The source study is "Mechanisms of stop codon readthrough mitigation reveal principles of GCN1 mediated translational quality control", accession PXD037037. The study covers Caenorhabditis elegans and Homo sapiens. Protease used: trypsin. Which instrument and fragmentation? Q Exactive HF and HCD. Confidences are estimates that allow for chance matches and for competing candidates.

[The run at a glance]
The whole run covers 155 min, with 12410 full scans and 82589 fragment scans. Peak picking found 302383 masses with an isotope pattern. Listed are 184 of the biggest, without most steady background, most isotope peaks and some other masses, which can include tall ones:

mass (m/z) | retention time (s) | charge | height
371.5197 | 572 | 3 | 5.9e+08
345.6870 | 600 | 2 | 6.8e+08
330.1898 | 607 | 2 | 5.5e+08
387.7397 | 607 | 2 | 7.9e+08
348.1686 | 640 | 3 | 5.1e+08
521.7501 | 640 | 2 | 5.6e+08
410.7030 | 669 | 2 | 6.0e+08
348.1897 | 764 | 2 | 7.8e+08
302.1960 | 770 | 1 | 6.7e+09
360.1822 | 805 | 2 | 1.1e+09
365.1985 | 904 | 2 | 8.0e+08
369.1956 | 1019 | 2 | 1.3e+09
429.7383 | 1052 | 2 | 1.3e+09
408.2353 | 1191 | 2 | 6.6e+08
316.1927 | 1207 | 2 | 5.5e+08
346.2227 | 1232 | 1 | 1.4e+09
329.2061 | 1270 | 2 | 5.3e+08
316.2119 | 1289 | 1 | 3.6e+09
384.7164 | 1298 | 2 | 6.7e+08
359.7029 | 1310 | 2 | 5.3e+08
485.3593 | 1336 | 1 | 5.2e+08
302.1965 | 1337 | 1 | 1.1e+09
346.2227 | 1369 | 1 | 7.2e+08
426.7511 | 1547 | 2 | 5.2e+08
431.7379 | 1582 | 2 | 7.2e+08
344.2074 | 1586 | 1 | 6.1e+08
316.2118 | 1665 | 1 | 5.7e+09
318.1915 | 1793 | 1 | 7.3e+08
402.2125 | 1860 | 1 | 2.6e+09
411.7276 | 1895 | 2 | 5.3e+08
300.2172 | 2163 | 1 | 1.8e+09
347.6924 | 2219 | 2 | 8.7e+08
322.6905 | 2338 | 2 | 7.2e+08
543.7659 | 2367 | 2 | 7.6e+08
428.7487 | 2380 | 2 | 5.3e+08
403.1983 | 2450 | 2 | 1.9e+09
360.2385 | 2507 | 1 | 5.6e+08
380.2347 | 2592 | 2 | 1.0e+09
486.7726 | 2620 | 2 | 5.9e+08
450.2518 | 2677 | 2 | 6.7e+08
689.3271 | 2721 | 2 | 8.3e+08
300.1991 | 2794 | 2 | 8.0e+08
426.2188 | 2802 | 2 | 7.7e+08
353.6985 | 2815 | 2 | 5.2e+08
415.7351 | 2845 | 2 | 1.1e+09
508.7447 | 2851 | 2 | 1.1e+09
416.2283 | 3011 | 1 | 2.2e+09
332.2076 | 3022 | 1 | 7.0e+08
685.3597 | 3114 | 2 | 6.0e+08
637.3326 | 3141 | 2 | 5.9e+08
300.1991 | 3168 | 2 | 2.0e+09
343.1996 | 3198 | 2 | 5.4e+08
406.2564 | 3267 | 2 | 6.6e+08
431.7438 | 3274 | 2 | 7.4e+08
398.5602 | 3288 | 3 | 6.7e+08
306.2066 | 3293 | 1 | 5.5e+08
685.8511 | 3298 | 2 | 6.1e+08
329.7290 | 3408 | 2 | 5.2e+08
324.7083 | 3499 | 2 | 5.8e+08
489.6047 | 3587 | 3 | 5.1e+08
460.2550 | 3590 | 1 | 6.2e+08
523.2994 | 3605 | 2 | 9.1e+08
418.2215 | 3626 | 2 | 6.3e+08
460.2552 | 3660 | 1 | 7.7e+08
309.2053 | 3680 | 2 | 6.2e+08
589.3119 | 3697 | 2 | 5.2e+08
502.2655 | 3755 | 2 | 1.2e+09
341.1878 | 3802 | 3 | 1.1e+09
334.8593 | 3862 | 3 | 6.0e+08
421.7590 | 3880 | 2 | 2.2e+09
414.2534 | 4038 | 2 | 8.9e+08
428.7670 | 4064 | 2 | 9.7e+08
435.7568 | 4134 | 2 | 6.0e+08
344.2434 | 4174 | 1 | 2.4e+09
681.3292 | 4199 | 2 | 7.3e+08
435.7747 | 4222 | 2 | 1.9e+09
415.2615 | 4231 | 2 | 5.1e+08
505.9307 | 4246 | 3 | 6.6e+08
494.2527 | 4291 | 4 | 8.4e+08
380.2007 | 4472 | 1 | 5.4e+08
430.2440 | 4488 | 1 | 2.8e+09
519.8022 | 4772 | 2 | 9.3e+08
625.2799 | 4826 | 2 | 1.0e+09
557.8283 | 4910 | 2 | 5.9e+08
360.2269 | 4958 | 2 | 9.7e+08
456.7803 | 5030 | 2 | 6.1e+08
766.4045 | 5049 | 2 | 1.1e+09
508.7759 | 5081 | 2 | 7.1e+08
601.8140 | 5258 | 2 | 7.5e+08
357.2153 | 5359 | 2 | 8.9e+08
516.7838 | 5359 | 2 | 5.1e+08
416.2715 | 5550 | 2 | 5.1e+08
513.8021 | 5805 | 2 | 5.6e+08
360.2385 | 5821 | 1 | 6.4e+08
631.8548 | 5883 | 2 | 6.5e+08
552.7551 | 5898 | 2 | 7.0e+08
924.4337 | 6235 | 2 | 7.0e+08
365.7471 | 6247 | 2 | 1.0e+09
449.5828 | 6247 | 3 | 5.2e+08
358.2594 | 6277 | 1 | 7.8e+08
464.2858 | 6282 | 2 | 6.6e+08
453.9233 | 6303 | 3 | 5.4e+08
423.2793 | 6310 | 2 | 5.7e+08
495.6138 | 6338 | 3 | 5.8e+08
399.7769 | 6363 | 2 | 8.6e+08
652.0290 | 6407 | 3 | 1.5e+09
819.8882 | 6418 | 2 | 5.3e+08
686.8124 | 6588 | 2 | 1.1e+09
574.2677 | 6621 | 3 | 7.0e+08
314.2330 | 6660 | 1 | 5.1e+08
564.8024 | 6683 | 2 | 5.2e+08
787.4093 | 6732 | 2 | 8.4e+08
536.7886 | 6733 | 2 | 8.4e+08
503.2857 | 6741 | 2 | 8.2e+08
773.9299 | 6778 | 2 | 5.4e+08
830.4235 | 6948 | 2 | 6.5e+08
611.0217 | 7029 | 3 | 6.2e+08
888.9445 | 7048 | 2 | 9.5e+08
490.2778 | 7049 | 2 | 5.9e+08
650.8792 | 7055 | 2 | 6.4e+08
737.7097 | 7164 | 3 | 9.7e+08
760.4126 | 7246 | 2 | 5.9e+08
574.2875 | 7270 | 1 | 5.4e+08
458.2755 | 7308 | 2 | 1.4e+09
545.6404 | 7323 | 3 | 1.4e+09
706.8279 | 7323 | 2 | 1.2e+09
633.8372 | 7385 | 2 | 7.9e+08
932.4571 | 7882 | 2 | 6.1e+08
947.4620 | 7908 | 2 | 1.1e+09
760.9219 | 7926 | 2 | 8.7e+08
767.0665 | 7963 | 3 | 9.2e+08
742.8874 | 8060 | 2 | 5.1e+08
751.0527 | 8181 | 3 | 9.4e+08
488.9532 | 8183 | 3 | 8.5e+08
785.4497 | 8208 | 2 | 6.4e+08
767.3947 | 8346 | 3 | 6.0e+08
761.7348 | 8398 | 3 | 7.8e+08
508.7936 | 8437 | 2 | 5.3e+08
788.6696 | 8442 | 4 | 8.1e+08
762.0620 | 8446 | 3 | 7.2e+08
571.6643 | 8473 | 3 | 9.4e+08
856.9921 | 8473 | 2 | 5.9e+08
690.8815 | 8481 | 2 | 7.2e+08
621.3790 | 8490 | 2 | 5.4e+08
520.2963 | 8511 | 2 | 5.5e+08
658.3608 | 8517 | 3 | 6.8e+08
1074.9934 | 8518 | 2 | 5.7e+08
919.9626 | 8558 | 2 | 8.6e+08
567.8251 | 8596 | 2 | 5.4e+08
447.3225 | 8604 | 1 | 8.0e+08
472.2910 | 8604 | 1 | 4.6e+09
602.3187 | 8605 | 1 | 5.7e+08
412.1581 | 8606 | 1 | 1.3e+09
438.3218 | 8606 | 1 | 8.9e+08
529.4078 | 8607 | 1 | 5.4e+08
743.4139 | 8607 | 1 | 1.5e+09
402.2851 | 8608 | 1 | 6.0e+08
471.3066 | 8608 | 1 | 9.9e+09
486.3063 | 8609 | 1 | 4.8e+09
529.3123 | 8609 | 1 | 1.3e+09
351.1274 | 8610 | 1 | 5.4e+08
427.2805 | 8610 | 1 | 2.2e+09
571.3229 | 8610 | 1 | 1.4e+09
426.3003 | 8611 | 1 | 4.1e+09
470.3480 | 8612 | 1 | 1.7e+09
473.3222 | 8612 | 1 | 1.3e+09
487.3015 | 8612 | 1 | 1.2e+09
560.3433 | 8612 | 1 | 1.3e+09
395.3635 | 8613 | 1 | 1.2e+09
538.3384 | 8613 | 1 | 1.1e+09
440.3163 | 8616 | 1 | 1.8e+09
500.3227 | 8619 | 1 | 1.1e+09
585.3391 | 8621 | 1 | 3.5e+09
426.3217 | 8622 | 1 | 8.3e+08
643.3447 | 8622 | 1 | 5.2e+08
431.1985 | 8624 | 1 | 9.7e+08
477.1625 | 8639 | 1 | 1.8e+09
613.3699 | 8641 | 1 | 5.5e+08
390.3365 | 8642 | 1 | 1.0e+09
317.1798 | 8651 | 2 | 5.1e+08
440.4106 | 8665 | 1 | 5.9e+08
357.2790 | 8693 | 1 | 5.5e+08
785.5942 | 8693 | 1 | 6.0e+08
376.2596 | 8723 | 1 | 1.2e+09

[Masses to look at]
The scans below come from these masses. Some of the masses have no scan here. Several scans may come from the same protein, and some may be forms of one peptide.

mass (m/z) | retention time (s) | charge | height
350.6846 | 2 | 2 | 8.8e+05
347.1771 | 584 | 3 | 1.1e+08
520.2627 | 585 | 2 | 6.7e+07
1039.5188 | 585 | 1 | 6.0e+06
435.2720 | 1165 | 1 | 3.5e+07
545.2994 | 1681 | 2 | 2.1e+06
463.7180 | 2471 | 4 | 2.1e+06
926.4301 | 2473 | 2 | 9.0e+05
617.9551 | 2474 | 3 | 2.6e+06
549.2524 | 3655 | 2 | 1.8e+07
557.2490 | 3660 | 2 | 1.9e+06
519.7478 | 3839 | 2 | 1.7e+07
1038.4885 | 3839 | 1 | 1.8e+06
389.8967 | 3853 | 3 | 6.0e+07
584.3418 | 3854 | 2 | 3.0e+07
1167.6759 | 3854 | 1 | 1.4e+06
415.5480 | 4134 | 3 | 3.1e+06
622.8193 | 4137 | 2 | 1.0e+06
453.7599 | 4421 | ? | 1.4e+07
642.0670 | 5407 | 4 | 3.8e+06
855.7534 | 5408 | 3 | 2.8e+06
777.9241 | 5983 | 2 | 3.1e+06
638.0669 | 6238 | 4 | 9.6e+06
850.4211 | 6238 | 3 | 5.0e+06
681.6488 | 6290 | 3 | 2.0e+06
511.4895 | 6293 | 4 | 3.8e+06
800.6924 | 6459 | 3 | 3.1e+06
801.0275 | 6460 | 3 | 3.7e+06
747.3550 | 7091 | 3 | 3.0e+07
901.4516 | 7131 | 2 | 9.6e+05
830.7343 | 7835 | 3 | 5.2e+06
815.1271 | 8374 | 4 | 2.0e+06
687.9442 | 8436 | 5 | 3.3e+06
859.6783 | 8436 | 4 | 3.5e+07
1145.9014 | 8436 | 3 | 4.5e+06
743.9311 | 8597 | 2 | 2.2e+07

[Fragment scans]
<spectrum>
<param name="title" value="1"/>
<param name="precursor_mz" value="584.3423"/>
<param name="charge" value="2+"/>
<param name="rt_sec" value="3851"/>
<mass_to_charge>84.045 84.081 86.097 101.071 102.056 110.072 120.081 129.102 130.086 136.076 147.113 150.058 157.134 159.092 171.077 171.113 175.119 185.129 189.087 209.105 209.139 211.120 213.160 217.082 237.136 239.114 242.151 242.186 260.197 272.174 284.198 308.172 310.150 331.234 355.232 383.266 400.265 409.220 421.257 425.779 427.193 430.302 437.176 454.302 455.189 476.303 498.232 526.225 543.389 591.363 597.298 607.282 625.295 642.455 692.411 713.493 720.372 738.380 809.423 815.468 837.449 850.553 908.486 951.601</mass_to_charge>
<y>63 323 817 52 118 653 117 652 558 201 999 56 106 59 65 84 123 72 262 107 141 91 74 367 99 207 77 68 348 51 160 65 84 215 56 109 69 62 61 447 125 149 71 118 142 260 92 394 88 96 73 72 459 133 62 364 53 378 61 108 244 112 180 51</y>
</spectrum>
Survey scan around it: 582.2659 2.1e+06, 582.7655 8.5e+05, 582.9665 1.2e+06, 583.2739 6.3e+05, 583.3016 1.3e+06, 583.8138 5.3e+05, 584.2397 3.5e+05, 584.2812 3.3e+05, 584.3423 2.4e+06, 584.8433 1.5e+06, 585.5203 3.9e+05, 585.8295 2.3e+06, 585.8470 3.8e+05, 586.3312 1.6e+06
Candidates:
1) SETHAVIVALK (0.99)
What each peak is:
84.045: E-H2O immonium
84.081: K-NH3 immonium
86.097: L/I immonium
102.056: E immonium
110.072: H immonium
129.102: y1-H2O
130.086: y1-NH3
147.113: y1
157.134: int AL-CO
171.113: int AV
185.129: int AL
189.087: a2
209.105: int HA
211.120: int TH-CO
213.160: int VI
217.082: b2
239.114: int TH
242.186: y2-H2O
260.197: y2
284.198: int AVI
308.172: int HAV
310.150: int THA
331.234: y3
383.266: int AVIV
409.220: int THAV
421.257: int HAVI
425.779: y8^2
427.193: a4
430.302: y4
437.176: b4-H2O
455.189: b4
476.303: y9^2
498.232: a5
526.225: b5
543.389: y5
597.298: a6
607.282: b6-H2O
625.295: b6
642.455: y6
713.493: y7
720.372: b7-H2O
738.380: b7
837.449: b8
850.553: y8
908.486: b9
951.601: y9

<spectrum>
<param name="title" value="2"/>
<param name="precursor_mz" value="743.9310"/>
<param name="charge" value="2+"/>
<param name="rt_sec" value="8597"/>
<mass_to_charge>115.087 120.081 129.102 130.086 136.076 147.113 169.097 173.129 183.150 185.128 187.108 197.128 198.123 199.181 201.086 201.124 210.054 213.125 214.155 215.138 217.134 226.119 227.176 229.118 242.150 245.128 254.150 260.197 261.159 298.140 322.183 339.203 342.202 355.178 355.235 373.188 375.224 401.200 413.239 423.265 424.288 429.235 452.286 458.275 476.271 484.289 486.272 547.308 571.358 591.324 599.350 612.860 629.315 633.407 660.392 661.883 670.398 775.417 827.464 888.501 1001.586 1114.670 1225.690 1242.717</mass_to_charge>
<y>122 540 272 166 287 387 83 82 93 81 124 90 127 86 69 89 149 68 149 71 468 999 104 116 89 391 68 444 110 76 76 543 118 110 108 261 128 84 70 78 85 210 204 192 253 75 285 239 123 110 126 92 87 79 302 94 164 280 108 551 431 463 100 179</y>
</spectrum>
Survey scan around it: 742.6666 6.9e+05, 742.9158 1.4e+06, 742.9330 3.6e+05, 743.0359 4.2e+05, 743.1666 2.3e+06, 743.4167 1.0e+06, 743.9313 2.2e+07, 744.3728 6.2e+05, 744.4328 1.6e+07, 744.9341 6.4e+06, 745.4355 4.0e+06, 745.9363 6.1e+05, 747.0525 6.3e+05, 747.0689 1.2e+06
Candidates:
1) FPQLILDLATDLK (0.99)
What each peak is:
120.081: F immonium
129.102: y1-H2O
130.086: y1-NH3
147.113: y1
185.128: int LA
198.123: int PQ-CO
199.181: int LI-CO
201.124: int LD-CO
214.155: int QL-CO
217.134: a2
226.119: int PQ
227.176: int LI
229.118: int LD
242.150: int QL
245.128: b2
260.197: y2
322.183: y6-NH3^2
339.203: int PQL
342.202: int ILD
355.178: b3-H2O
355.235: int QLI
373.188: b3
375.224: y3
401.200: int DLAT
413.239: int LDLA
452.286: int PQLI
458.275: a4
476.271: y4
486.272: b4
547.308: y5
571.358: a5
599.350: b5
612.860: y11-H2O^2
660.392: y6
661.883: y12-NH3^2
670.398: y12^2
775.417: y7
827.464: b7
888.501: y8
1001.586: y9
1114.670: y10

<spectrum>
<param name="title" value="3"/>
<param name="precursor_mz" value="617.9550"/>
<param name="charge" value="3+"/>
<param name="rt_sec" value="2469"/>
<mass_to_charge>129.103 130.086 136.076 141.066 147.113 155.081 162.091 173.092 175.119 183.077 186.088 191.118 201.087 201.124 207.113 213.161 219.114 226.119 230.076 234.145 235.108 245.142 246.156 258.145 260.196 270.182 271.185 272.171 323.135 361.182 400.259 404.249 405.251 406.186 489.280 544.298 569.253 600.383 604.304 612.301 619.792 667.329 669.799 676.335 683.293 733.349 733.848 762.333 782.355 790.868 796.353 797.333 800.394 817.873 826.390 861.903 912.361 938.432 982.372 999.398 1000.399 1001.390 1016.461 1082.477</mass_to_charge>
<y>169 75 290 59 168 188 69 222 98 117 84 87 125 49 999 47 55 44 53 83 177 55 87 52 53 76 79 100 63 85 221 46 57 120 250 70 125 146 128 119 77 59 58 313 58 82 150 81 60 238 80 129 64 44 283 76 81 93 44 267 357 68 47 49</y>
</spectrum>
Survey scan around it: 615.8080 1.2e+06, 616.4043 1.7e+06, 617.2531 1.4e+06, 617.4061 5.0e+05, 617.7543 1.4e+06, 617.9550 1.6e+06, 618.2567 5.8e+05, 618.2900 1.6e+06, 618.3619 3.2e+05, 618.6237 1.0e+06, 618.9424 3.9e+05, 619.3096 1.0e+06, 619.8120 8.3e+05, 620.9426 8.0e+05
Candidates:
1) EAANDIRGEYEDARDK (0.99)
What each peak is:
129.103: y1-H2O
130.086: y1-NH3
136.076: Y immonium
147.113: y1
173.092: a2
183.077: b2-H2O
201.087: b2
245.142: y4^2
489.280: y4
604.304: y5
619.792: y10^2
667.329: y11-H2O^2
676.335: y11^2
733.349: y6
733.848: y12^2
782.355: y13-NH3^2
790.868: y13^2
817.873: y14-NH3^2
826.390: y14^2
861.903: y15^2
938.432: b9-H2O
1082.477: y9

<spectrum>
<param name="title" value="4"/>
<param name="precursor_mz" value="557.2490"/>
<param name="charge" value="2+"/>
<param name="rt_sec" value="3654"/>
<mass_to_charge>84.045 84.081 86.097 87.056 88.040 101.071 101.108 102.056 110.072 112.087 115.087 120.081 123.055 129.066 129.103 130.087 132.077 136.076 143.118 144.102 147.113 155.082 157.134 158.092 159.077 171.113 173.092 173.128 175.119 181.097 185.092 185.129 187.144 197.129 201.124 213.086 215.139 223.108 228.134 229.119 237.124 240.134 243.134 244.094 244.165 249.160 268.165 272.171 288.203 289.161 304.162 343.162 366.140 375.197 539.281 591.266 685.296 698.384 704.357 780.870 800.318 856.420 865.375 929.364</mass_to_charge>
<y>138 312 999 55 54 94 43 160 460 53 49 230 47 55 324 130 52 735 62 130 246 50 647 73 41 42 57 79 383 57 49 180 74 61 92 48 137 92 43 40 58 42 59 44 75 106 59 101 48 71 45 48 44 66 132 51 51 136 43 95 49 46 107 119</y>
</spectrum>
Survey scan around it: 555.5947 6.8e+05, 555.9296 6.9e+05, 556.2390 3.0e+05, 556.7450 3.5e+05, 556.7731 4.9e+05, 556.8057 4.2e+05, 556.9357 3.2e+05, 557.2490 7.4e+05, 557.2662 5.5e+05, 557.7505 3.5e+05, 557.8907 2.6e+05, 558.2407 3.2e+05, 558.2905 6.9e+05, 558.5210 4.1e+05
Candidates:
1) AIEDM[+15.9949]YAER (0.99)
What each peak is:
84.045: E-H2O immonium
86.097: L/I immonium
88.040: D immonium
102.056: E immonium
112.087: R-NH3 immonium
136.076: Y immonium
157.134: a2
158.092: y1-NH3
175.119: y1
185.129: b2
304.162: y2
375.197: y3
685.296: y5
800.318: y6
929.364: y7

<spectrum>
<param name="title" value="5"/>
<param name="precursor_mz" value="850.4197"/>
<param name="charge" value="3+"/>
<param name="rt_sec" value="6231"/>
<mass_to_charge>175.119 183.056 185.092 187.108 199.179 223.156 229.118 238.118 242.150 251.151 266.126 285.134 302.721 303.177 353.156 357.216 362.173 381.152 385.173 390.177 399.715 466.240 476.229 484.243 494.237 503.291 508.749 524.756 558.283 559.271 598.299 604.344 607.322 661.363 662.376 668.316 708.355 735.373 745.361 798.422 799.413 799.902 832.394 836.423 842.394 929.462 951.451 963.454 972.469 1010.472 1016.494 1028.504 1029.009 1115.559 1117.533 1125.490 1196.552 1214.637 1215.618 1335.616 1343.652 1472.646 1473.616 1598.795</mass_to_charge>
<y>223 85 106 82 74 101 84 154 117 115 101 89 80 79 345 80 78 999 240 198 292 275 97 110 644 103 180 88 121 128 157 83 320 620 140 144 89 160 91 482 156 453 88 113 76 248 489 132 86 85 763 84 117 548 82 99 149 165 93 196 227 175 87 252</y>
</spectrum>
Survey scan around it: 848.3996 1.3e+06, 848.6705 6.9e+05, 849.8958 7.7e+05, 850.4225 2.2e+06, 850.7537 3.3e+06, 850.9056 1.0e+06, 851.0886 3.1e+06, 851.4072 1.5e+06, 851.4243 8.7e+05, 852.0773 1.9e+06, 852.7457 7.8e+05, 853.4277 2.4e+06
Candidates:
1) DGAHIIQTDPSAEVVSMHGTSIGAR (0.99)
What each peak is:
175.119: y1
185.092: int PS
187.108: int VS
223.156: int HI-CO
229.118: int EV
242.150: int IQ
251.151: int HI
266.126: int GAH
303.177: y3
353.156: a4
381.152: b4
385.173: int PSAE
399.715: y8^2
466.240: a5
476.229: b9^2
484.243: int PSAEV
494.237: b5
503.291: y5
508.749: y10^2
524.756: b10^2
558.283: y11^2
559.271: b11-H2O^2
604.344: y6
607.322: b6
661.363: y7
668.316: b13^2
735.373: b7
798.422: y8
799.902: y16^2
836.423: b8
929.462: y9
951.451: b9
963.454: y19-NH3^2
1016.494: y10
1028.504: y20^2
1029.009: y20^2 M+1
1115.559: y11
1117.533: b11-H2O
1214.637: y12
1335.616: b13
1598.795: y16

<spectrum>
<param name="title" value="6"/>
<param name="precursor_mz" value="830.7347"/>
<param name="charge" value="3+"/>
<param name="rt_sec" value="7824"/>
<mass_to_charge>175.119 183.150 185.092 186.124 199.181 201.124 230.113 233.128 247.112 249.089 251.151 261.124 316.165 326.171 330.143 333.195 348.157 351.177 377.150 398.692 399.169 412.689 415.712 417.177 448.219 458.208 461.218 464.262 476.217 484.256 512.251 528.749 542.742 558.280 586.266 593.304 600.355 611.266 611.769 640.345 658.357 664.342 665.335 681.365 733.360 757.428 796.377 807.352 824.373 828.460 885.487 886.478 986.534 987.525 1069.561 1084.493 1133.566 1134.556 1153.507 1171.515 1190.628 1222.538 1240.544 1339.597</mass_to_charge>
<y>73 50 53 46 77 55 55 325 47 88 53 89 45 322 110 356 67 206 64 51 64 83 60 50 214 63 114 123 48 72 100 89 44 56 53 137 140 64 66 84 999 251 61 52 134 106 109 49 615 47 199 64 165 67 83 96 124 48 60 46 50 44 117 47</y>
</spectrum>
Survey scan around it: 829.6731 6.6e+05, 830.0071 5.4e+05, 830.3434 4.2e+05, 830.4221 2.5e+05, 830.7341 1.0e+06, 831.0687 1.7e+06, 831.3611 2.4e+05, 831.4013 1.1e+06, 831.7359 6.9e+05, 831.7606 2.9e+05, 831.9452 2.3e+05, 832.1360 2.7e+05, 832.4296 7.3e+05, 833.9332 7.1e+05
Candidates:
1) NVHLEAC[+57.0215]PYSSVM[+15.9949]TGAVPLDWK (0.99)
What each peak is:
186.124: a2
230.113: int TGA
233.128: int PY-CO
247.112: int VM[+15.9949]
249.089: int M[+15.9949]T
251.151: int HL
261.124: int PY
316.165: y2-NH3
326.171: int PLD
330.143: int PYS-H2O
333.195: y2
348.157: int PYS
351.177: b3
377.150: int M[+15.9949]TGA
412.689: b7^2
448.219: y3
461.218: b8^2
464.262: b4
512.251: int PLDW
542.742: b9^2
558.280: y10-H2O^2
586.266: b10^2
593.304: b5
640.345: y5-H2O
658.357: y5
664.342: b6
757.428: y6
796.377: a7
807.352: b7-NH3
824.373: b7
828.460: y7
885.487: y8
986.534: y9
1084.493: b9
1133.566: y10
1153.507: b10-H2O
1171.515: b10
1240.544: b11-H2O
1339.597: b12-H2O

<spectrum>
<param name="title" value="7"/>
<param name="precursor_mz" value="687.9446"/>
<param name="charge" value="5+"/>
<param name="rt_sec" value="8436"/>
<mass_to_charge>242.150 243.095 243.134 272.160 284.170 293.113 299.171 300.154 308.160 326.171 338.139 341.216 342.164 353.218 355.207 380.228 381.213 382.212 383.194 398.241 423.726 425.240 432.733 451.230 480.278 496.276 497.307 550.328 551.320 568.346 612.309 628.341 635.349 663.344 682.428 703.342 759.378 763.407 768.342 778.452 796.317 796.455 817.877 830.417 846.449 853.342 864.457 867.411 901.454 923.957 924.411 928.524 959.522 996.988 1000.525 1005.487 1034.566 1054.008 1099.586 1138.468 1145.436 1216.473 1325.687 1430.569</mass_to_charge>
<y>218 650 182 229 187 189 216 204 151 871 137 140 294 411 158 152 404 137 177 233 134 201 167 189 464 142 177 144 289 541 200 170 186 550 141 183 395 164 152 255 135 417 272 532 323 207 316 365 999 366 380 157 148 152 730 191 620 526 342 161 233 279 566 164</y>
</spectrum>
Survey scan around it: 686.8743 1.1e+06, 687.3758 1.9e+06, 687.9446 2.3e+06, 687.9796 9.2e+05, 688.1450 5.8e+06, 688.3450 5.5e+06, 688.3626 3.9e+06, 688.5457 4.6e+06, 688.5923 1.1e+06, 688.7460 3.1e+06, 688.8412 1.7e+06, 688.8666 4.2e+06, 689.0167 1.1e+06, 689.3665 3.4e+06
Candidates:
1) QLGVVAIDVAGSAHGADEQYEPEVVAAFQEAHK (0.90)
What each peak is:
242.150: b2
284.170: y2
293.113: int YE
299.171: b3
300.154: int AID
308.160: int PEV-H2O
326.171: int PEV
341.216: int VVAA
355.207: y3
380.228: b4-H2O
381.213: b4-NH3
398.241: b4
425.240: int PEVV
451.230: y8^2
480.278: b5-NH3
496.276: int PEVVA
497.307: b5
550.328: b6-H2O
551.320: b6-NH3
568.346: b6
612.309: y5
663.344: y12^2
759.378: y6
778.452: b8-H2O
796.455: b8
830.417: y7
901.454: y8
1000.525: y9
1099.586: y10
1325.687: y12

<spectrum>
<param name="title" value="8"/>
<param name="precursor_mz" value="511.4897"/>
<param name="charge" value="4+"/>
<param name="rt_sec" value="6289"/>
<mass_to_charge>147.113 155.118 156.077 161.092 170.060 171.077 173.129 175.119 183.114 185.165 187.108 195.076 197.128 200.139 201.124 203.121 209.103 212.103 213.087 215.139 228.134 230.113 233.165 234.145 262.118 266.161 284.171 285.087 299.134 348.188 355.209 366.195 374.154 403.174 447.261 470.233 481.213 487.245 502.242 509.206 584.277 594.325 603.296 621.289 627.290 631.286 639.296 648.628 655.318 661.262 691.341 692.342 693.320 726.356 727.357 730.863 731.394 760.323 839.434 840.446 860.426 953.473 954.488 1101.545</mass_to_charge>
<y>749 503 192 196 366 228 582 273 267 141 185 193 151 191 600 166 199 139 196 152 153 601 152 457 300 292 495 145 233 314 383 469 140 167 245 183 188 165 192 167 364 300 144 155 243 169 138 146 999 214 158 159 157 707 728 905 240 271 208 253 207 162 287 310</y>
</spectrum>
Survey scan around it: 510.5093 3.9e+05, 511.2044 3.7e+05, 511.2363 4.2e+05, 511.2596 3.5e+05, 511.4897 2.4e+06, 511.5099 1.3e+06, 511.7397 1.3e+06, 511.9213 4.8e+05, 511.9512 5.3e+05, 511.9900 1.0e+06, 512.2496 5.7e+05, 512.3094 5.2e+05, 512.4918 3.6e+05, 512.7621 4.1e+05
Candidates:
1) VMRDEEM[+15.9949]YLEHFVNSK (0.99)
What each peak is:
147.113: y1
203.121: a2
234.145: y2
348.188: y3
366.195: y6^2
403.174: int MRD
447.261: y4
502.242: b4
594.325: y5
603.296: a5
631.286: b5
648.628: y15^3
760.323: b6
860.426: y7

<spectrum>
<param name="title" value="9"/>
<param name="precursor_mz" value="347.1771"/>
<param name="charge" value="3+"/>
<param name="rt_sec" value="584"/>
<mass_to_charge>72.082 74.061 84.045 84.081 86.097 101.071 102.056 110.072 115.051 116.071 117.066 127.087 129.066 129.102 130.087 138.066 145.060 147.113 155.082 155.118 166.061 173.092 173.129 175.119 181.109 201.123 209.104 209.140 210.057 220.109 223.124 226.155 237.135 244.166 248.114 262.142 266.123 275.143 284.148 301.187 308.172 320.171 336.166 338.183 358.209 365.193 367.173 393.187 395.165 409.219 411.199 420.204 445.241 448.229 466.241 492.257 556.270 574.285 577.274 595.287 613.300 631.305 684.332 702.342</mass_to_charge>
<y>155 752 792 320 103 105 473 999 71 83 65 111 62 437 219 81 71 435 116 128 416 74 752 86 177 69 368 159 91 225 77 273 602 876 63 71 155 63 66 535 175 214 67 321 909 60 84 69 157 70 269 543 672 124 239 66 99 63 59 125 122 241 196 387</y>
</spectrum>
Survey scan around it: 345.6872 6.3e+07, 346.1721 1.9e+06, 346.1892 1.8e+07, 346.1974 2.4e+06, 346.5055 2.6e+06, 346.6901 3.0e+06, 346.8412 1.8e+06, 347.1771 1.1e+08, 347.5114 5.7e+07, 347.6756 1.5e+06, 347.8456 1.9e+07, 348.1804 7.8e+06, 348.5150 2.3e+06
Candidates:
1) TVHAGESGGPK (0.99)
What each peak is:
72.082: V immonium
74.061: y1^2
84.045: E-H2O immonium
84.081: K-NH3 immonium
101.071: int AG-CO
102.056: E immonium
110.072: H immonium
115.051: int GG
117.066: int SG-CO
127.087: int GP-CO
129.066: int AG
129.102: y1-H2O
130.087: y1-NH3
145.060: int SG
147.113: y1
155.082: int GP
173.129: a2
181.109: int HA-CO
201.123: b2
209.104: int HA
209.140: int VH-CO
223.124: y5^2
226.155: y2-H2O
237.135: int VH
244.166: y2
266.123: int HAG
301.187: y3
308.172: int VHA
320.171: b3-H2O
338.183: b3
358.209: y4
365.193: int VHAG
395.165: int HAGE
409.219: b4
411.199: y9-H2O^2
420.204: y9^2
445.241: y5
448.229: b5-H2O
466.241: b5
556.270: y6-H2O
574.285: y6
577.274: b6-H2O
595.287: b6
613.300: y7-H2O
631.305: y7
684.332: y8-H2O
702.342: y8

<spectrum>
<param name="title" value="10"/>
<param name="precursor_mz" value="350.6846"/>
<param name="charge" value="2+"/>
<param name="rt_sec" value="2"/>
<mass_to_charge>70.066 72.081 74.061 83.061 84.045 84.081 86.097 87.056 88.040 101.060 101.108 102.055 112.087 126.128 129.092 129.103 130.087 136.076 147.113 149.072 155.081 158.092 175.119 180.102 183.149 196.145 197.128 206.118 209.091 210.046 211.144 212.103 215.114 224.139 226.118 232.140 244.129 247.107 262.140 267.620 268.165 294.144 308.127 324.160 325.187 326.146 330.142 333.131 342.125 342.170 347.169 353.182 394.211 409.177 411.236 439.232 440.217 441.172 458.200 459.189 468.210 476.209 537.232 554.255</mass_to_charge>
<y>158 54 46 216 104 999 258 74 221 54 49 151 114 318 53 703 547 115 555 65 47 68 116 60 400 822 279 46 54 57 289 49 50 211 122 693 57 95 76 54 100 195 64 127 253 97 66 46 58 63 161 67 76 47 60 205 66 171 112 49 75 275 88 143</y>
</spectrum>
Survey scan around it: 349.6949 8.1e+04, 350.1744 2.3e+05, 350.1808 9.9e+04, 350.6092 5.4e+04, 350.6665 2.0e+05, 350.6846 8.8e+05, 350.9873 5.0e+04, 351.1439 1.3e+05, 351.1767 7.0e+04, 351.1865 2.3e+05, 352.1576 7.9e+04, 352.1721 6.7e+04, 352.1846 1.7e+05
Candidates: no reliable match

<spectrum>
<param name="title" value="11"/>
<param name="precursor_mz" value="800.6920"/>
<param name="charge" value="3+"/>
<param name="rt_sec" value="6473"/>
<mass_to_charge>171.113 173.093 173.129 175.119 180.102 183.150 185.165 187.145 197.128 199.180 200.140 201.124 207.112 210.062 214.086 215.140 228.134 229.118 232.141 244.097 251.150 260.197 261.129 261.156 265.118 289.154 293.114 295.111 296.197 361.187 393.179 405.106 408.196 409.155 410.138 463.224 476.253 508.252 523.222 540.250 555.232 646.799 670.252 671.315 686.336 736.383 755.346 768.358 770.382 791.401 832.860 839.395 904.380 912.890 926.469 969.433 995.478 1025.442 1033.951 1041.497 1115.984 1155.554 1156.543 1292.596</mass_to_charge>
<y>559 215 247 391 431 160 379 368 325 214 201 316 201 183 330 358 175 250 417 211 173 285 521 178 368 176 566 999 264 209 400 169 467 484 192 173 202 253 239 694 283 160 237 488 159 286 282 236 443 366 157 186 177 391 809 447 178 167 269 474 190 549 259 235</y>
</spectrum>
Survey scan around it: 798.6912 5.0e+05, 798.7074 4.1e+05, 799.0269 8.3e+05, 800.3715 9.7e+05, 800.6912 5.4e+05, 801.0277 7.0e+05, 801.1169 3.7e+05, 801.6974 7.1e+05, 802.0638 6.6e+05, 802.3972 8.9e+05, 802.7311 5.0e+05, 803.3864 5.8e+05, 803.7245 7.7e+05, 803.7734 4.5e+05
Candidates:
1) VAYELC[+57.0215]EDQHNN[+0.9840]GVVYFEGR (0.98)
What each peak is:
171.113: b2
175.119: y1
232.141: y2
361.187: y3
405.106: int C[+57.0215]ED
463.224: b4
508.252: y4
646.799: y11^2
671.315: y5
768.358: y13^2
770.382: y6
832.860: y14^2
904.380: y15-NH3^2
912.890: y15^2
926.469: y8
969.433: y16^2
1025.442: y17-NH3^2
1033.951: y17^2
1041.497: y9
1155.554: y10
1292.596: y11

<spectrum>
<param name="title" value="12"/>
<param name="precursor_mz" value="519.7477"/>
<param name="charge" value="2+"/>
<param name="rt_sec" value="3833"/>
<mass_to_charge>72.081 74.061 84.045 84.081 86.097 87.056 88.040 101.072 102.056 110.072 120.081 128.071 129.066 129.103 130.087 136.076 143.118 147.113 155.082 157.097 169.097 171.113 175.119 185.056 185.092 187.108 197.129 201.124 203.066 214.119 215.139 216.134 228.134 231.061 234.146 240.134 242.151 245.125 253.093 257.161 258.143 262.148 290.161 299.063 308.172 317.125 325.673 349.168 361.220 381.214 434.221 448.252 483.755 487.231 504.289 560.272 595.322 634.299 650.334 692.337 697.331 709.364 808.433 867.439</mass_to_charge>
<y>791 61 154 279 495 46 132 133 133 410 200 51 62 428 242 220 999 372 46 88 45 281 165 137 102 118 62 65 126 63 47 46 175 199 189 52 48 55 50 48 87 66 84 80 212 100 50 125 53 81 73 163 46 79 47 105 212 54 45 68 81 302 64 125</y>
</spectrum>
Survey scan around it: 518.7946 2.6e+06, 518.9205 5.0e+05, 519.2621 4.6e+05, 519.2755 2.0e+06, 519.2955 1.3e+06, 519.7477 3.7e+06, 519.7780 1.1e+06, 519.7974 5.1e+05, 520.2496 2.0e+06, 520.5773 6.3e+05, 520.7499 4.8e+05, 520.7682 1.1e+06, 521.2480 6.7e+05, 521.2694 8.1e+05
Candidates:
1) DDVNFSVSR (0.99)
What each peak is:
72.081: V immonium
87.056: N immonium
88.040: a1
120.081: F immonium
175.119: y1
203.066: a2
231.061: b2
245.125: y2-NH3
262.148: y2
361.220: y3
448.252: y4
595.322: y5
692.337: y6-NH3
709.364: y6
808.433: y7

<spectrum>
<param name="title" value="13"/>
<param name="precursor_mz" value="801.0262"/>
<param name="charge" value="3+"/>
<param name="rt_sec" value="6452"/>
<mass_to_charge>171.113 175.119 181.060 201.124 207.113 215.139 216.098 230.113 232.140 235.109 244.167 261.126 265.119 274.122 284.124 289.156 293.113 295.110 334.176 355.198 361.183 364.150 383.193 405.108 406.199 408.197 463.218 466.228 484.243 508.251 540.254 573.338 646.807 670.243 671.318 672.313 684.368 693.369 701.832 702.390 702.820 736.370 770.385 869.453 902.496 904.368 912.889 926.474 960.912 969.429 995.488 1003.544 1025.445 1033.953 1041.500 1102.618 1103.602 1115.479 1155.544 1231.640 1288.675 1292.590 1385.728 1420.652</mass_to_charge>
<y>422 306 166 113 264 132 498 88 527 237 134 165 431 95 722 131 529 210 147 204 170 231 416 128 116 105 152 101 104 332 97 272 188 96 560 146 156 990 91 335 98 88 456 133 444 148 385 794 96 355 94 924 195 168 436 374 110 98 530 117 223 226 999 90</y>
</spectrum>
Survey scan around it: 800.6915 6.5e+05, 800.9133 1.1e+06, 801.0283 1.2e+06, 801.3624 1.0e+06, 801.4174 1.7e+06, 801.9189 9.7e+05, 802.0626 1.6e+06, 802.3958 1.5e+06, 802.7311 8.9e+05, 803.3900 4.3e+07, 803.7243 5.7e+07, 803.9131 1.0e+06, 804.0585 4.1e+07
Candidates:
1) VAYELC[+57.0215]EDQHNN[+0.9840]GVVYFEGR isolated at M+1 (0.90)
What each peak is:
171.113: b2
175.119: y1
232.140: y2
334.176: b3
361.183: y3
364.150: int AYE
405.108: int C[+57.0215]ED
406.199: int YEL
463.218: b4
508.251: y4
646.807: y11^2
671.318: y5
701.832: y12-H2O^2
770.385: y6
869.453: y7
904.368: y15-NH3^2
912.889: y15^2
926.474: y8
960.912: y16-NH3^2
969.429: y16^2
1025.445: y17-NH3^2
1033.953: y17^2
1041.500: y9
1115.479: y18^2
1155.544: y10
1420.652: y12

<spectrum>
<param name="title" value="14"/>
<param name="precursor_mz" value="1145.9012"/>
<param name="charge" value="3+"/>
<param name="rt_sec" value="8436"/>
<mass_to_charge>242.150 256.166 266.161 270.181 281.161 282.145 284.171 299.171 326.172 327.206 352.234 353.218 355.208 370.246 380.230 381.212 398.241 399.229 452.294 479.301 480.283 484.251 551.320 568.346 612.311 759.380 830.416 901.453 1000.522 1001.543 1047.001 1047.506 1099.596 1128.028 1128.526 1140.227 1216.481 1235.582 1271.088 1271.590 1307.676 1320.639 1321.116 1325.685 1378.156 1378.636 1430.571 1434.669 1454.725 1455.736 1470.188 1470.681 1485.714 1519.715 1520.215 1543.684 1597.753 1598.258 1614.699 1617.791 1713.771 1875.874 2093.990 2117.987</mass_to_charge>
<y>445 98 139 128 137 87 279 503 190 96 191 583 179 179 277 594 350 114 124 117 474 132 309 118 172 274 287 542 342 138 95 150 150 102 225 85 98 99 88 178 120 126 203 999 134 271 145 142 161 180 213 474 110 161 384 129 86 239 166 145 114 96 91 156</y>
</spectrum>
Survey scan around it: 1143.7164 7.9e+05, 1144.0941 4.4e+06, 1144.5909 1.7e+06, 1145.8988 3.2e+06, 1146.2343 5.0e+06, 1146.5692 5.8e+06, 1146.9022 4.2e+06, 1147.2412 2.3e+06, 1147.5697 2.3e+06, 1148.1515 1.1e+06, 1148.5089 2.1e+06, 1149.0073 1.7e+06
Same neutral mass as scan 7, at another charge and at about the same time. The peaks in common include scan 7's y3, y5, y6, y7, y8, y9, y10 and y12.
Candidates:
1) QLGVVAIDVAGSAHGADEQYEPEVVAAFQEAHK (0.99)
What each peak is:
242.150: b2
256.166: int GVV
266.161: y2-H2O
270.181: int LGV
281.161: b3-H2O
282.145: b3-NH3
284.171: y2
299.171: b3
326.172: int PEV
355.208: y3
370.246: a4
380.230: b4-H2O
381.212: b4-NH3
398.241: b4
479.301: b5-H2O
480.283: b5-NH3
484.251: y4
551.320: b6-NH3
568.346: b6
612.311: y5
759.380: y6
830.416: y7
901.453: y8
1000.522: y9
1047.001: b21-H2O^2
1047.506: b21-NH3^2
1099.596: y10
1128.028: y20^2
1128.526: y20^2 M+1
1140.227: prec-NH3^3
1235.582: y23^2
1271.088: y24^2
1271.590: y24^2 M+1
1307.676: y12-H2O
1325.685: y12
1434.669: y27^2
1454.725: y13
1455.736: y13 M+1
1470.188: y28^2
1470.681: y28^2 M+1
1519.715: y29^2
1520.215: y29^2 M+1
1617.791: y14
2093.990: b21-NH3
2117.987: y19

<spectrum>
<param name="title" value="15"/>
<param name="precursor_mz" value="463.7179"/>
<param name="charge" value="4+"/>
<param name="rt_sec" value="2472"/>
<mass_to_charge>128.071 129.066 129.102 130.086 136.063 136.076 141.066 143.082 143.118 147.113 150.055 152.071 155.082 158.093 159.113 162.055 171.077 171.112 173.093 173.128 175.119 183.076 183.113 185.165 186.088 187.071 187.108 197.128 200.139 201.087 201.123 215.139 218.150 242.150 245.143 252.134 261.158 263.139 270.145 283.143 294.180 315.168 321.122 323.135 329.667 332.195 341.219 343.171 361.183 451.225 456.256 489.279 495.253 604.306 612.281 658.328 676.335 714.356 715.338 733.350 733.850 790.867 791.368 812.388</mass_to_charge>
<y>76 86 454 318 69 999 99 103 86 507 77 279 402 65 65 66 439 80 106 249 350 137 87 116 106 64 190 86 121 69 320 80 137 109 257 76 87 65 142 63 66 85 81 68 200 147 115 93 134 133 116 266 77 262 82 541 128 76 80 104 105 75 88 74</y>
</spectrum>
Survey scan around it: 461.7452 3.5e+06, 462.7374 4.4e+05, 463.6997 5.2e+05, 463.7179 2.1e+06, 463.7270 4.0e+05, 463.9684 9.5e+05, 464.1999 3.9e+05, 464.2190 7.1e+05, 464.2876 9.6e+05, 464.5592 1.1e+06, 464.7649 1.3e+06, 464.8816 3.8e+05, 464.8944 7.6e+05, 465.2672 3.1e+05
Same neutral mass as scan 3, at another charge and at about the same time. Recurring here: that scan's y1, y4, y4^2, y5, y6, y11^2, y12^2 and y13^2.
Candidates:
1) EAANDIRGEYEDARDK (0.99)
What each peak is:
129.102: y1-H2O
130.086: y1-NH3
136.076: Y immonium
147.113: y1
173.093: a2
183.076: b2-H2O
201.087: b2
245.143: y4^2
343.171: int RGE
451.225: y11^3
456.256: int IRGE
489.279: y4
604.306: y5
676.335: y11^2
715.338: y6-H2O
733.350: y6
733.850: y12^2
790.867: y13^2
791.368: y13^2 M+1

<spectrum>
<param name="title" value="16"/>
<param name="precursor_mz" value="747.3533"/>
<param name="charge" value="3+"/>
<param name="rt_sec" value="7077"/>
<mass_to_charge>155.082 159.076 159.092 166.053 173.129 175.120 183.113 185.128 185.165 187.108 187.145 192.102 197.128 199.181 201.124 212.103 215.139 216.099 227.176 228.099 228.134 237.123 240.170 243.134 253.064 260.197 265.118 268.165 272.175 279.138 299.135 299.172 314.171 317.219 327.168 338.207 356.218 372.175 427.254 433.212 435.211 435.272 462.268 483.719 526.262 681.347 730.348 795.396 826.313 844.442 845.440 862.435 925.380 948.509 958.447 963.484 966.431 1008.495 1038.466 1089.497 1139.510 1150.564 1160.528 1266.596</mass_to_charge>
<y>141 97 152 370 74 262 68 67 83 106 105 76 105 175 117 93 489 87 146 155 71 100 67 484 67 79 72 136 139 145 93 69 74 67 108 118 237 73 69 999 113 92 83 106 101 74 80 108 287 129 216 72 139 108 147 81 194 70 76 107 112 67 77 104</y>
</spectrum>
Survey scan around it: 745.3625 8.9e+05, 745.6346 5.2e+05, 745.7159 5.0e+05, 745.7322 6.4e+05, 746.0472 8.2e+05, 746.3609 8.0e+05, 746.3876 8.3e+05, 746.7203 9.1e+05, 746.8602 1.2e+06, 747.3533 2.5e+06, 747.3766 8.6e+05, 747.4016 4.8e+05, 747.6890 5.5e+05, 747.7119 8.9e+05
Candidates:
1) VNDAHSINDLAMYNYEELK isolated at M+1 (0.90)
What each peak is:
260.197: y2
483.719: b9^2
681.347: y5
795.396: y6
958.447: y7
966.431: b9
1038.466: b18-NH3^2
1089.497: y8
1150.564: b11
1160.528: y9

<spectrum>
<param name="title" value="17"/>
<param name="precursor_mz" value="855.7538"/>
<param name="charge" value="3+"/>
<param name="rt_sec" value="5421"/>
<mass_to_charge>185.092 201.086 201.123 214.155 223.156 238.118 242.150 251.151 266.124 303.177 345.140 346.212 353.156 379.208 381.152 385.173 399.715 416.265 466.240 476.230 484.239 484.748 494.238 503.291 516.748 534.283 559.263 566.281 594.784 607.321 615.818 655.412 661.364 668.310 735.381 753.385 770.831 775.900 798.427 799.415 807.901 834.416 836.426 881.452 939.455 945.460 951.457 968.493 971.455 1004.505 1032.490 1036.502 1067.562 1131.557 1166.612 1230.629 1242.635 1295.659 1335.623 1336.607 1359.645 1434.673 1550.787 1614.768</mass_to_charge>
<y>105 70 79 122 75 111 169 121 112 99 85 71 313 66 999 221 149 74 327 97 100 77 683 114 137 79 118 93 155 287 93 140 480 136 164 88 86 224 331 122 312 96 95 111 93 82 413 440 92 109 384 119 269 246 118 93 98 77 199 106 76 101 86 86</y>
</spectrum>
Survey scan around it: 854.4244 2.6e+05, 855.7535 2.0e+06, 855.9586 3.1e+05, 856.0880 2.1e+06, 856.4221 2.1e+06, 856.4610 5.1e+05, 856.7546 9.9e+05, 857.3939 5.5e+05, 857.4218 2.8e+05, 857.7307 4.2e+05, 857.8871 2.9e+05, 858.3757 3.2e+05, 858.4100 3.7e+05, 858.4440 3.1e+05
Compared with scan 5, this peptide measures about 16.00 Da heavier. The peaks in common include that scan's b9^2, b13, b13^2, y3, y5, y7, y8 and y8^2. Moved by the same mass, divided by the ion's charge: that scan's y9 to 945.460, y10 to 1032.490, y10^2 to 516.748, y11 to 1131.557, y11^2 to 566.281.
Candidates:
1) DGAHIIQTDPSAEVVSM[+15.9949]HGTSIGAR (0.99)
What each peak is:
185.092: int PS
201.086: int AE
201.123: int SI
214.155: int IQ-CO
223.156: int HI-CO
242.150: int IQ
251.151: int HI
266.124: int GAH
303.177: y3
345.140: int QTD
353.156: a4
379.208: int GAHI
381.152: b4
385.173: int PSAE
399.715: y8^2
416.265: y4
466.240: a5
476.230: b9^2
484.239: int PSAEV
484.748: y10-CH4SO^2
494.238: b5
503.291: y5
516.748: y10^2
534.283: y11-CH4SO^2
559.263: b11-H2O^2
566.281: y11^2
594.784: b12-H2O^2
607.321: b6
615.818: y12^2
661.364: y7
668.310: b13^2
735.381: b7
775.900: y16-CH4SO^2
798.427: y8
807.901: y16^2
834.416: prec-CH4SO^3
836.426: b8
945.460: y9
951.457: b9
968.493: y10-CH4SO
971.455: y19-NH3^2
1004.505: y20-CH4SO^2
1032.490: y10
1036.502: y20^2
1067.562: y11-CH4SO
1131.557: y11
1230.629: y12
1335.623: b13
1434.673: b14
1550.787: y16-CH4SO

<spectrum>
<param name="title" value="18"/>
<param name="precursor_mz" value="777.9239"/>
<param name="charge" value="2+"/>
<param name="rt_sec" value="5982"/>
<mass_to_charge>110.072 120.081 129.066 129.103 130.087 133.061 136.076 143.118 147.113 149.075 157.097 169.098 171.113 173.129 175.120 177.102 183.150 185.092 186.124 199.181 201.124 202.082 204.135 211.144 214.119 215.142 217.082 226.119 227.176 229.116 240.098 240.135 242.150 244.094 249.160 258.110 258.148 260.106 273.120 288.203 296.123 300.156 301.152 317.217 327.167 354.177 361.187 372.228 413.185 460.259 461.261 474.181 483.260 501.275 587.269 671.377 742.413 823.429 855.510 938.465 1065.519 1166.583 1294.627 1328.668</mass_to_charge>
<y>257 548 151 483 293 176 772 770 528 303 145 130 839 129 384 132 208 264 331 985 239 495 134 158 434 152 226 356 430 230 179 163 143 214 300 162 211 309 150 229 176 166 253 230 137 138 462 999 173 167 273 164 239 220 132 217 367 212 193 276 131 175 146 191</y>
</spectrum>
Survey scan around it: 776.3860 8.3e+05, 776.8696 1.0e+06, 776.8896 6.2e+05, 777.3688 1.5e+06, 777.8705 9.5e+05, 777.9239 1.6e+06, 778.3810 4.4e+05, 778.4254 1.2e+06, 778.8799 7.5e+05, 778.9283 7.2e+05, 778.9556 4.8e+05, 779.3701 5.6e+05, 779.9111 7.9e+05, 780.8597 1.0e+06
Candidates:
1) LITDQEIAAVEPQK (0.99)
What each peak is:
129.103: y1-H2O
130.087: y1-NH3
147.113: y1
199.181: a2
227.176: b2
242.150: int AAV
258.148: y2-NH3
300.156: int AVE
372.228: y3
483.260: y4-H2O
501.275: y4
671.377: y6
742.413: y7
855.510: y8
938.465: b9-NH3
1166.583: b11-NH3
1328.668: y12

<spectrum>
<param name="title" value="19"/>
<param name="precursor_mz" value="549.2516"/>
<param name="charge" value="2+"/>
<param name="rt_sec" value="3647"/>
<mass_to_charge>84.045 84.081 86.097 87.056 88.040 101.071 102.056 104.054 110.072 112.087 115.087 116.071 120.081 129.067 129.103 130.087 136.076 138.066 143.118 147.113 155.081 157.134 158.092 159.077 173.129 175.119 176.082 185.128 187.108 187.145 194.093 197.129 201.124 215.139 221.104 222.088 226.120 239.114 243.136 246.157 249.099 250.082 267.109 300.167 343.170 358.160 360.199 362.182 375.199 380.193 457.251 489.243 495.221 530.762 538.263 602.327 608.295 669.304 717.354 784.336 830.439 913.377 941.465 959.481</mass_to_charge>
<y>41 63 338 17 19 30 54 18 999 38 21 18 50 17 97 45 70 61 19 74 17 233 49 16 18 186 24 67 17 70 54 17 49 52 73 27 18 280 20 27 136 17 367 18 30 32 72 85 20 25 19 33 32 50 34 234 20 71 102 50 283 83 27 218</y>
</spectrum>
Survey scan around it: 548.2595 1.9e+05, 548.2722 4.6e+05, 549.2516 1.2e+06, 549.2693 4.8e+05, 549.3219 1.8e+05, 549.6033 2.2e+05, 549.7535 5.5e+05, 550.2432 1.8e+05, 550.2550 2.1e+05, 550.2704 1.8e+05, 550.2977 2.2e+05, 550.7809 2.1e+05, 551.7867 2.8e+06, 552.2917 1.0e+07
Relative to scan 4, the neutral mass is about 15.99 Da lighter. The peaks in common include scan 4's b2, y1 and y3. Shifted by that mass: scan 4's y5 to 669.304, y6 to 784.336, y7 to 913.377.
Candidates:
1) AIEDMYAER (0.99)
What each peak is:
84.045: E-H2O immonium
86.097: L/I immonium
88.040: D immonium
102.056: E immonium
104.054: M immonium
112.087: R-NH3 immonium
136.076: Y immonium
157.134: a2
158.092: y1-NH3
175.119: y1
185.128: b2
358.160: int IED
375.199: y3
538.263: y4
669.304: y5
784.336: y6
913.377: y7

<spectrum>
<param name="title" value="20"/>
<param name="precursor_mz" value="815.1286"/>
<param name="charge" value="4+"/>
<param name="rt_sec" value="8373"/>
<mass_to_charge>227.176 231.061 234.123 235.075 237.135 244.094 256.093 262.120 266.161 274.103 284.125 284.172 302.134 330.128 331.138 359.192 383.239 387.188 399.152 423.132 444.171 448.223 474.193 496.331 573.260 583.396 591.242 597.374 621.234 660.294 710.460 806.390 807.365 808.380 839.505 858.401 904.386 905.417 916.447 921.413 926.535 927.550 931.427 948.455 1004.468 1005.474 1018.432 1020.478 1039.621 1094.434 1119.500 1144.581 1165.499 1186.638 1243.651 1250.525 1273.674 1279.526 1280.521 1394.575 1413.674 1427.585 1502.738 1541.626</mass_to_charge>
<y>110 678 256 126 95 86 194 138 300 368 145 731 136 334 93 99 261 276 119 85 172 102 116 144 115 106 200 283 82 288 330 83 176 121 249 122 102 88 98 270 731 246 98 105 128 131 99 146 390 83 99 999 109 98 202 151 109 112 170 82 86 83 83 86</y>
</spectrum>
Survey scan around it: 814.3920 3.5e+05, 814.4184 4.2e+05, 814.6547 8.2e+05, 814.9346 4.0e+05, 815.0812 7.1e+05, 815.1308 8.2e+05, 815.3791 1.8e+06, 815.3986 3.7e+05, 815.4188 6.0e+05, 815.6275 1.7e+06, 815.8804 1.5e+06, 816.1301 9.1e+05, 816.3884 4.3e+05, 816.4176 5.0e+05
Candidates:
1) DDVNFSVSRDDPTC[+57.0215]FDNSM[+15.9949]LSELTLVHK (0.99)
What each peak is:
231.061: b2
234.123: int NF-CO
235.075: int SM[+15.9949]
237.135: int VH
262.120: int NF
266.161: y2-H2O
284.172: y2
302.134: a3
330.128: b3
383.239: y3
423.132: int C[+57.0215]FD
444.171: b4
474.193: int SRDD
496.331: y4
591.242: b5
597.374: y5
621.234: int PTC[+57.0215]FD
710.460: y6
839.505: y7
905.417: y15^2
926.535: y8
1004.468: y17^2
1020.478: b9
1039.621: y9
1119.500: y19^2
1186.638: y10
1250.525: b11
1273.674: y11
1502.738: y13

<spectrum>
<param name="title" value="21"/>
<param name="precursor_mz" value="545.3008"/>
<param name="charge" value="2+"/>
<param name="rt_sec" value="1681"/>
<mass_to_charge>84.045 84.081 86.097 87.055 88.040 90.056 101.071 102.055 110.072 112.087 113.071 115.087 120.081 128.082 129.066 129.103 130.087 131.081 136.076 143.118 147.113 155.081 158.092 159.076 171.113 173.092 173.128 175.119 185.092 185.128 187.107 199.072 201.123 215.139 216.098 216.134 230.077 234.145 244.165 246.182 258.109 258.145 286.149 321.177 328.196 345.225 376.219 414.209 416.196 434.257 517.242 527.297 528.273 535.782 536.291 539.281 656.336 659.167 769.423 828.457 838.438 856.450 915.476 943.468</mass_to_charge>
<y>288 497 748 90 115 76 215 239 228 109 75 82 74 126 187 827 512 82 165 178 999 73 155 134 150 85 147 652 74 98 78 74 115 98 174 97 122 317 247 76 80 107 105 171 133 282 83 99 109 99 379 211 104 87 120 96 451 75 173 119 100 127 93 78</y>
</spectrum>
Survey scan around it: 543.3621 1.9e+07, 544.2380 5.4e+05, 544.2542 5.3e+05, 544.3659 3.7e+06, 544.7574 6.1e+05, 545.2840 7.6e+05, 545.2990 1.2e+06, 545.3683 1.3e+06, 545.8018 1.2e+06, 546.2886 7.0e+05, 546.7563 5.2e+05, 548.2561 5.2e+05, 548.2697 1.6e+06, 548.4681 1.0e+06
Candidates:
1) RQEIELSSK (0.99)
What each peak is:
84.045: E-H2O immonium
84.081: K-NH3 immonium
86.097: L/I immonium
101.071: Q immonium
102.055: E immonium
112.087: R-NH3 immonium
129.103: y1-H2O
130.087: y1-NH3
147.113: y1
216.134: y2-H2O
234.145: y2
321.177: y3
414.209: b3
434.257: y4
527.297: b4
536.291: prec-H2O^2
656.336: b5
769.423: b6
828.457: a7
838.438: b7-H2O
856.450: b7
915.476: y8-H2O

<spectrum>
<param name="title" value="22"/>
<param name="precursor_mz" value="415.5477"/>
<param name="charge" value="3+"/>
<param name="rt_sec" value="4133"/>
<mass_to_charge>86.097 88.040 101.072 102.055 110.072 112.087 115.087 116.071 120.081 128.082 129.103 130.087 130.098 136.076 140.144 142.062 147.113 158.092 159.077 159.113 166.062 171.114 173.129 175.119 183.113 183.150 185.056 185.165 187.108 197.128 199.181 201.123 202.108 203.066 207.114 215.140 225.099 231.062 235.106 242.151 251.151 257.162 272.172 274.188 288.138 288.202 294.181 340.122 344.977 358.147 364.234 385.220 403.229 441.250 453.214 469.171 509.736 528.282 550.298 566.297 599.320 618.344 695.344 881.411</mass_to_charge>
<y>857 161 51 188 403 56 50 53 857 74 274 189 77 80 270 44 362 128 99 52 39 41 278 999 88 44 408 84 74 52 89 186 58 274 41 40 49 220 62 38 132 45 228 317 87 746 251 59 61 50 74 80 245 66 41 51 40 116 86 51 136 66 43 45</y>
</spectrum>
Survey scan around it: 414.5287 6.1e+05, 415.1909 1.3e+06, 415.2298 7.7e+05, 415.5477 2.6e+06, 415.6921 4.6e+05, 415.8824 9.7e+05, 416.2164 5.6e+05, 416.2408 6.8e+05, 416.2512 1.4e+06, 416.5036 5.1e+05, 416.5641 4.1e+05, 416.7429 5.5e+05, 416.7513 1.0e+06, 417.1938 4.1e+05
Candidates:
1) LLHSDEFEVR (0.99)
What each peak is:
86.097: L/I immonium
88.040: D immonium
102.055: E immonium
110.072: H immonium
112.087: R-NH3 immonium
120.081: F immonium
158.092: y1-NH3
175.119: y1
185.056: int SD-H2O
199.181: a2
203.066: int SD
225.099: int HS
251.151: int LH
257.162: y2-NH3
274.188: y2
364.234: b3
385.220: y3-H2O
403.229: y3
469.171: int HSDE
509.736: y8^2
550.298: y4
566.297: b5
695.344: b6
881.411: y7

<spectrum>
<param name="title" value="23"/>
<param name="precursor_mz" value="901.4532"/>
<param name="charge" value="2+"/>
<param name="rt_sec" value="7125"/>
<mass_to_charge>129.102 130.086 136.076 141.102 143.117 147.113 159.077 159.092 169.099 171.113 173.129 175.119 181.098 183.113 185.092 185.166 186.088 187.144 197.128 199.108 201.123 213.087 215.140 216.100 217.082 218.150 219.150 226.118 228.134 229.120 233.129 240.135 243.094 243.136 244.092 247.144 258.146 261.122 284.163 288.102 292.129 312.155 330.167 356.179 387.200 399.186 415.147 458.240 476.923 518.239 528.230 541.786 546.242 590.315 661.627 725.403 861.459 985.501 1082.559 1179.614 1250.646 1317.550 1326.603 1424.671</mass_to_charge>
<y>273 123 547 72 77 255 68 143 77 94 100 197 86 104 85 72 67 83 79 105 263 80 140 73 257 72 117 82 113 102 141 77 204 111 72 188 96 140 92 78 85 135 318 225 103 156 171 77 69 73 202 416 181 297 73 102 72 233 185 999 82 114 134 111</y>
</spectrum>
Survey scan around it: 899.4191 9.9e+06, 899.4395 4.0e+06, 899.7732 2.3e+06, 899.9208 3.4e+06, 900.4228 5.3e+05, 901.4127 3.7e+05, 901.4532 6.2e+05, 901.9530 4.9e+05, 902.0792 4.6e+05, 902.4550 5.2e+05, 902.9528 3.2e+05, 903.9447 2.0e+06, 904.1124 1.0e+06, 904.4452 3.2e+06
Candidates:
1) VFMSSAPPPYPGIGPER (0.99)
What each peak is:
136.076: Y immonium
175.119: y1
219.150: a2
228.134: int GIG
247.144: b2
458.240: y4
541.786: y10^2
590.315: y11^2
725.403: y7
985.501: y9
1082.559: y10
1179.614: y11
1250.646: y12

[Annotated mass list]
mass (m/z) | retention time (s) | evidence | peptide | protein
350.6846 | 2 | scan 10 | unknown | -
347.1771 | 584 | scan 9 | TVHAGESGGPK | adah-1
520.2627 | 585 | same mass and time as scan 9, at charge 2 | TVHAGESGGPK | adah-1
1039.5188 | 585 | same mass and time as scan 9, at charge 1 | TVHAGESGGPK | adah-1
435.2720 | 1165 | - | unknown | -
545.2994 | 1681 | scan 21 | RQEIELSSK | tac-1
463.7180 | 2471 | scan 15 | EAANDIRGEYEDARDK | tac-1
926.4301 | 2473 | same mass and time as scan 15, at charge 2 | EAANDIRGEYEDARDK | tac-1
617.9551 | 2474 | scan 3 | EAANDIRGEYEDARDK | tac-1
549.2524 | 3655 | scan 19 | AIEDMYAER | adah-1
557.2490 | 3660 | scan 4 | AIEDM[+15.9949]YAER | adah-1
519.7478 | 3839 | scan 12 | DDVNFSVSR | adah-1
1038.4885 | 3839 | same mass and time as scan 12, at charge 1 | DDVNFSVSR | adah-1
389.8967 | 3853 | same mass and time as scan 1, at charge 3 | SETHAVIVALK | pas-6
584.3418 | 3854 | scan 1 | SETHAVIVALK | pas-6
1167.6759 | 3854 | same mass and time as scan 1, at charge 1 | SETHAVIVALK | pas-6
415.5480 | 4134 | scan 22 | LLHSDEFEVR | tac-1
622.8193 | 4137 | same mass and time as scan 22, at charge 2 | LLHSDEFEVR | tac-1
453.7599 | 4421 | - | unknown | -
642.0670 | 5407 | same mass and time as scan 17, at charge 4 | DGAHIIQTDPSAEVVSM[+15.9949]HGTSIGAR | pas-6
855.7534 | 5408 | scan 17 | DGAHIIQTDPSAEVVSM[+15.9949]HGTSIGAR | pas-6
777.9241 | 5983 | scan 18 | LITDQEIAAVEPQK | cua-1
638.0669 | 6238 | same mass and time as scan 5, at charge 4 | DGAHIIQTDPSAEVVSMHGTSIGAR | pas-6
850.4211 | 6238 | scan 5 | DGAHIIQTDPSAEVVSMHGTSIGAR | pas-6
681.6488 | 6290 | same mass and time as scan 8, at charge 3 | VMRDEEM[+15.9949]YLEHFVNSK | adah-1
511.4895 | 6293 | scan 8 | VMRDEEM[+15.9949]YLEHFVNSK | adah-1
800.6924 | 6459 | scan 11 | VAYELC[+57.0215]EDQHNN[+0.9840]GVVYFEGR | adah-1
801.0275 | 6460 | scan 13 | VAYELC[+57.0215]EDQHNN[+0.9840]GVVYFEGR isolated at M+1 | adah-1
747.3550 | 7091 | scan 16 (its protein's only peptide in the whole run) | VNDAHSINDLAMYNYEELK isolated at M+1 | kmo-1 (rests on one peptide)
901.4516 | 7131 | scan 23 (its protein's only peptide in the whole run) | VFMSSAPPPYPGIGPER | wbp-2 (rests on one peptide)
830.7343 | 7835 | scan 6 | NVHLEAC[+57.0215]PYSSVM[+15.9949]TGAVPLDWK | adah-1
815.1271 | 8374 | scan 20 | DDVNFSVSRDDPTC[+57.0215]FDNSM[+15.9949]LSELTLVHK | adah-1
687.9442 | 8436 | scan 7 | QLGVVAIDVAGSAHGADEQYEPEVVAAFQEAHK | adah-1
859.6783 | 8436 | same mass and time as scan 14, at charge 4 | QLGVVAIDVAGSAHGADEQYEPEVVAAFQEAHK | adah-1
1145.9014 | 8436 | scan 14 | QLGVVAIDVAGSAHGADEQYEPEVVAAFQEAHK | adah-1
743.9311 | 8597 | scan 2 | FPQLILDLATDLK | adah-1

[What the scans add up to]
- Scans 1, 5 and 17: 2 peptides of Proteasome subunit alpha type-1 (pas-6, O44156). These scans cover residues 40-50 and 140-164 of its 260 residues.
- Scans 2, 4, 6, 7, 8, 9, 11, 12, 13, 14, 19 and 20: 9 peptides of adenosine deaminase (adah-1, H2KYI5). These scans cover residues 123-142, 194-239, 245-255, 260-268, 275-312 and 322-349 of its 391 residues.
- Scans 3, 15, 21 and 22: 3 peptides of Transforming acid coiled-coil-containing protein 1 (tac-1, G5ECG0). These scans cover residues 72-81, 146-161 and 214-222 of its 260 residues.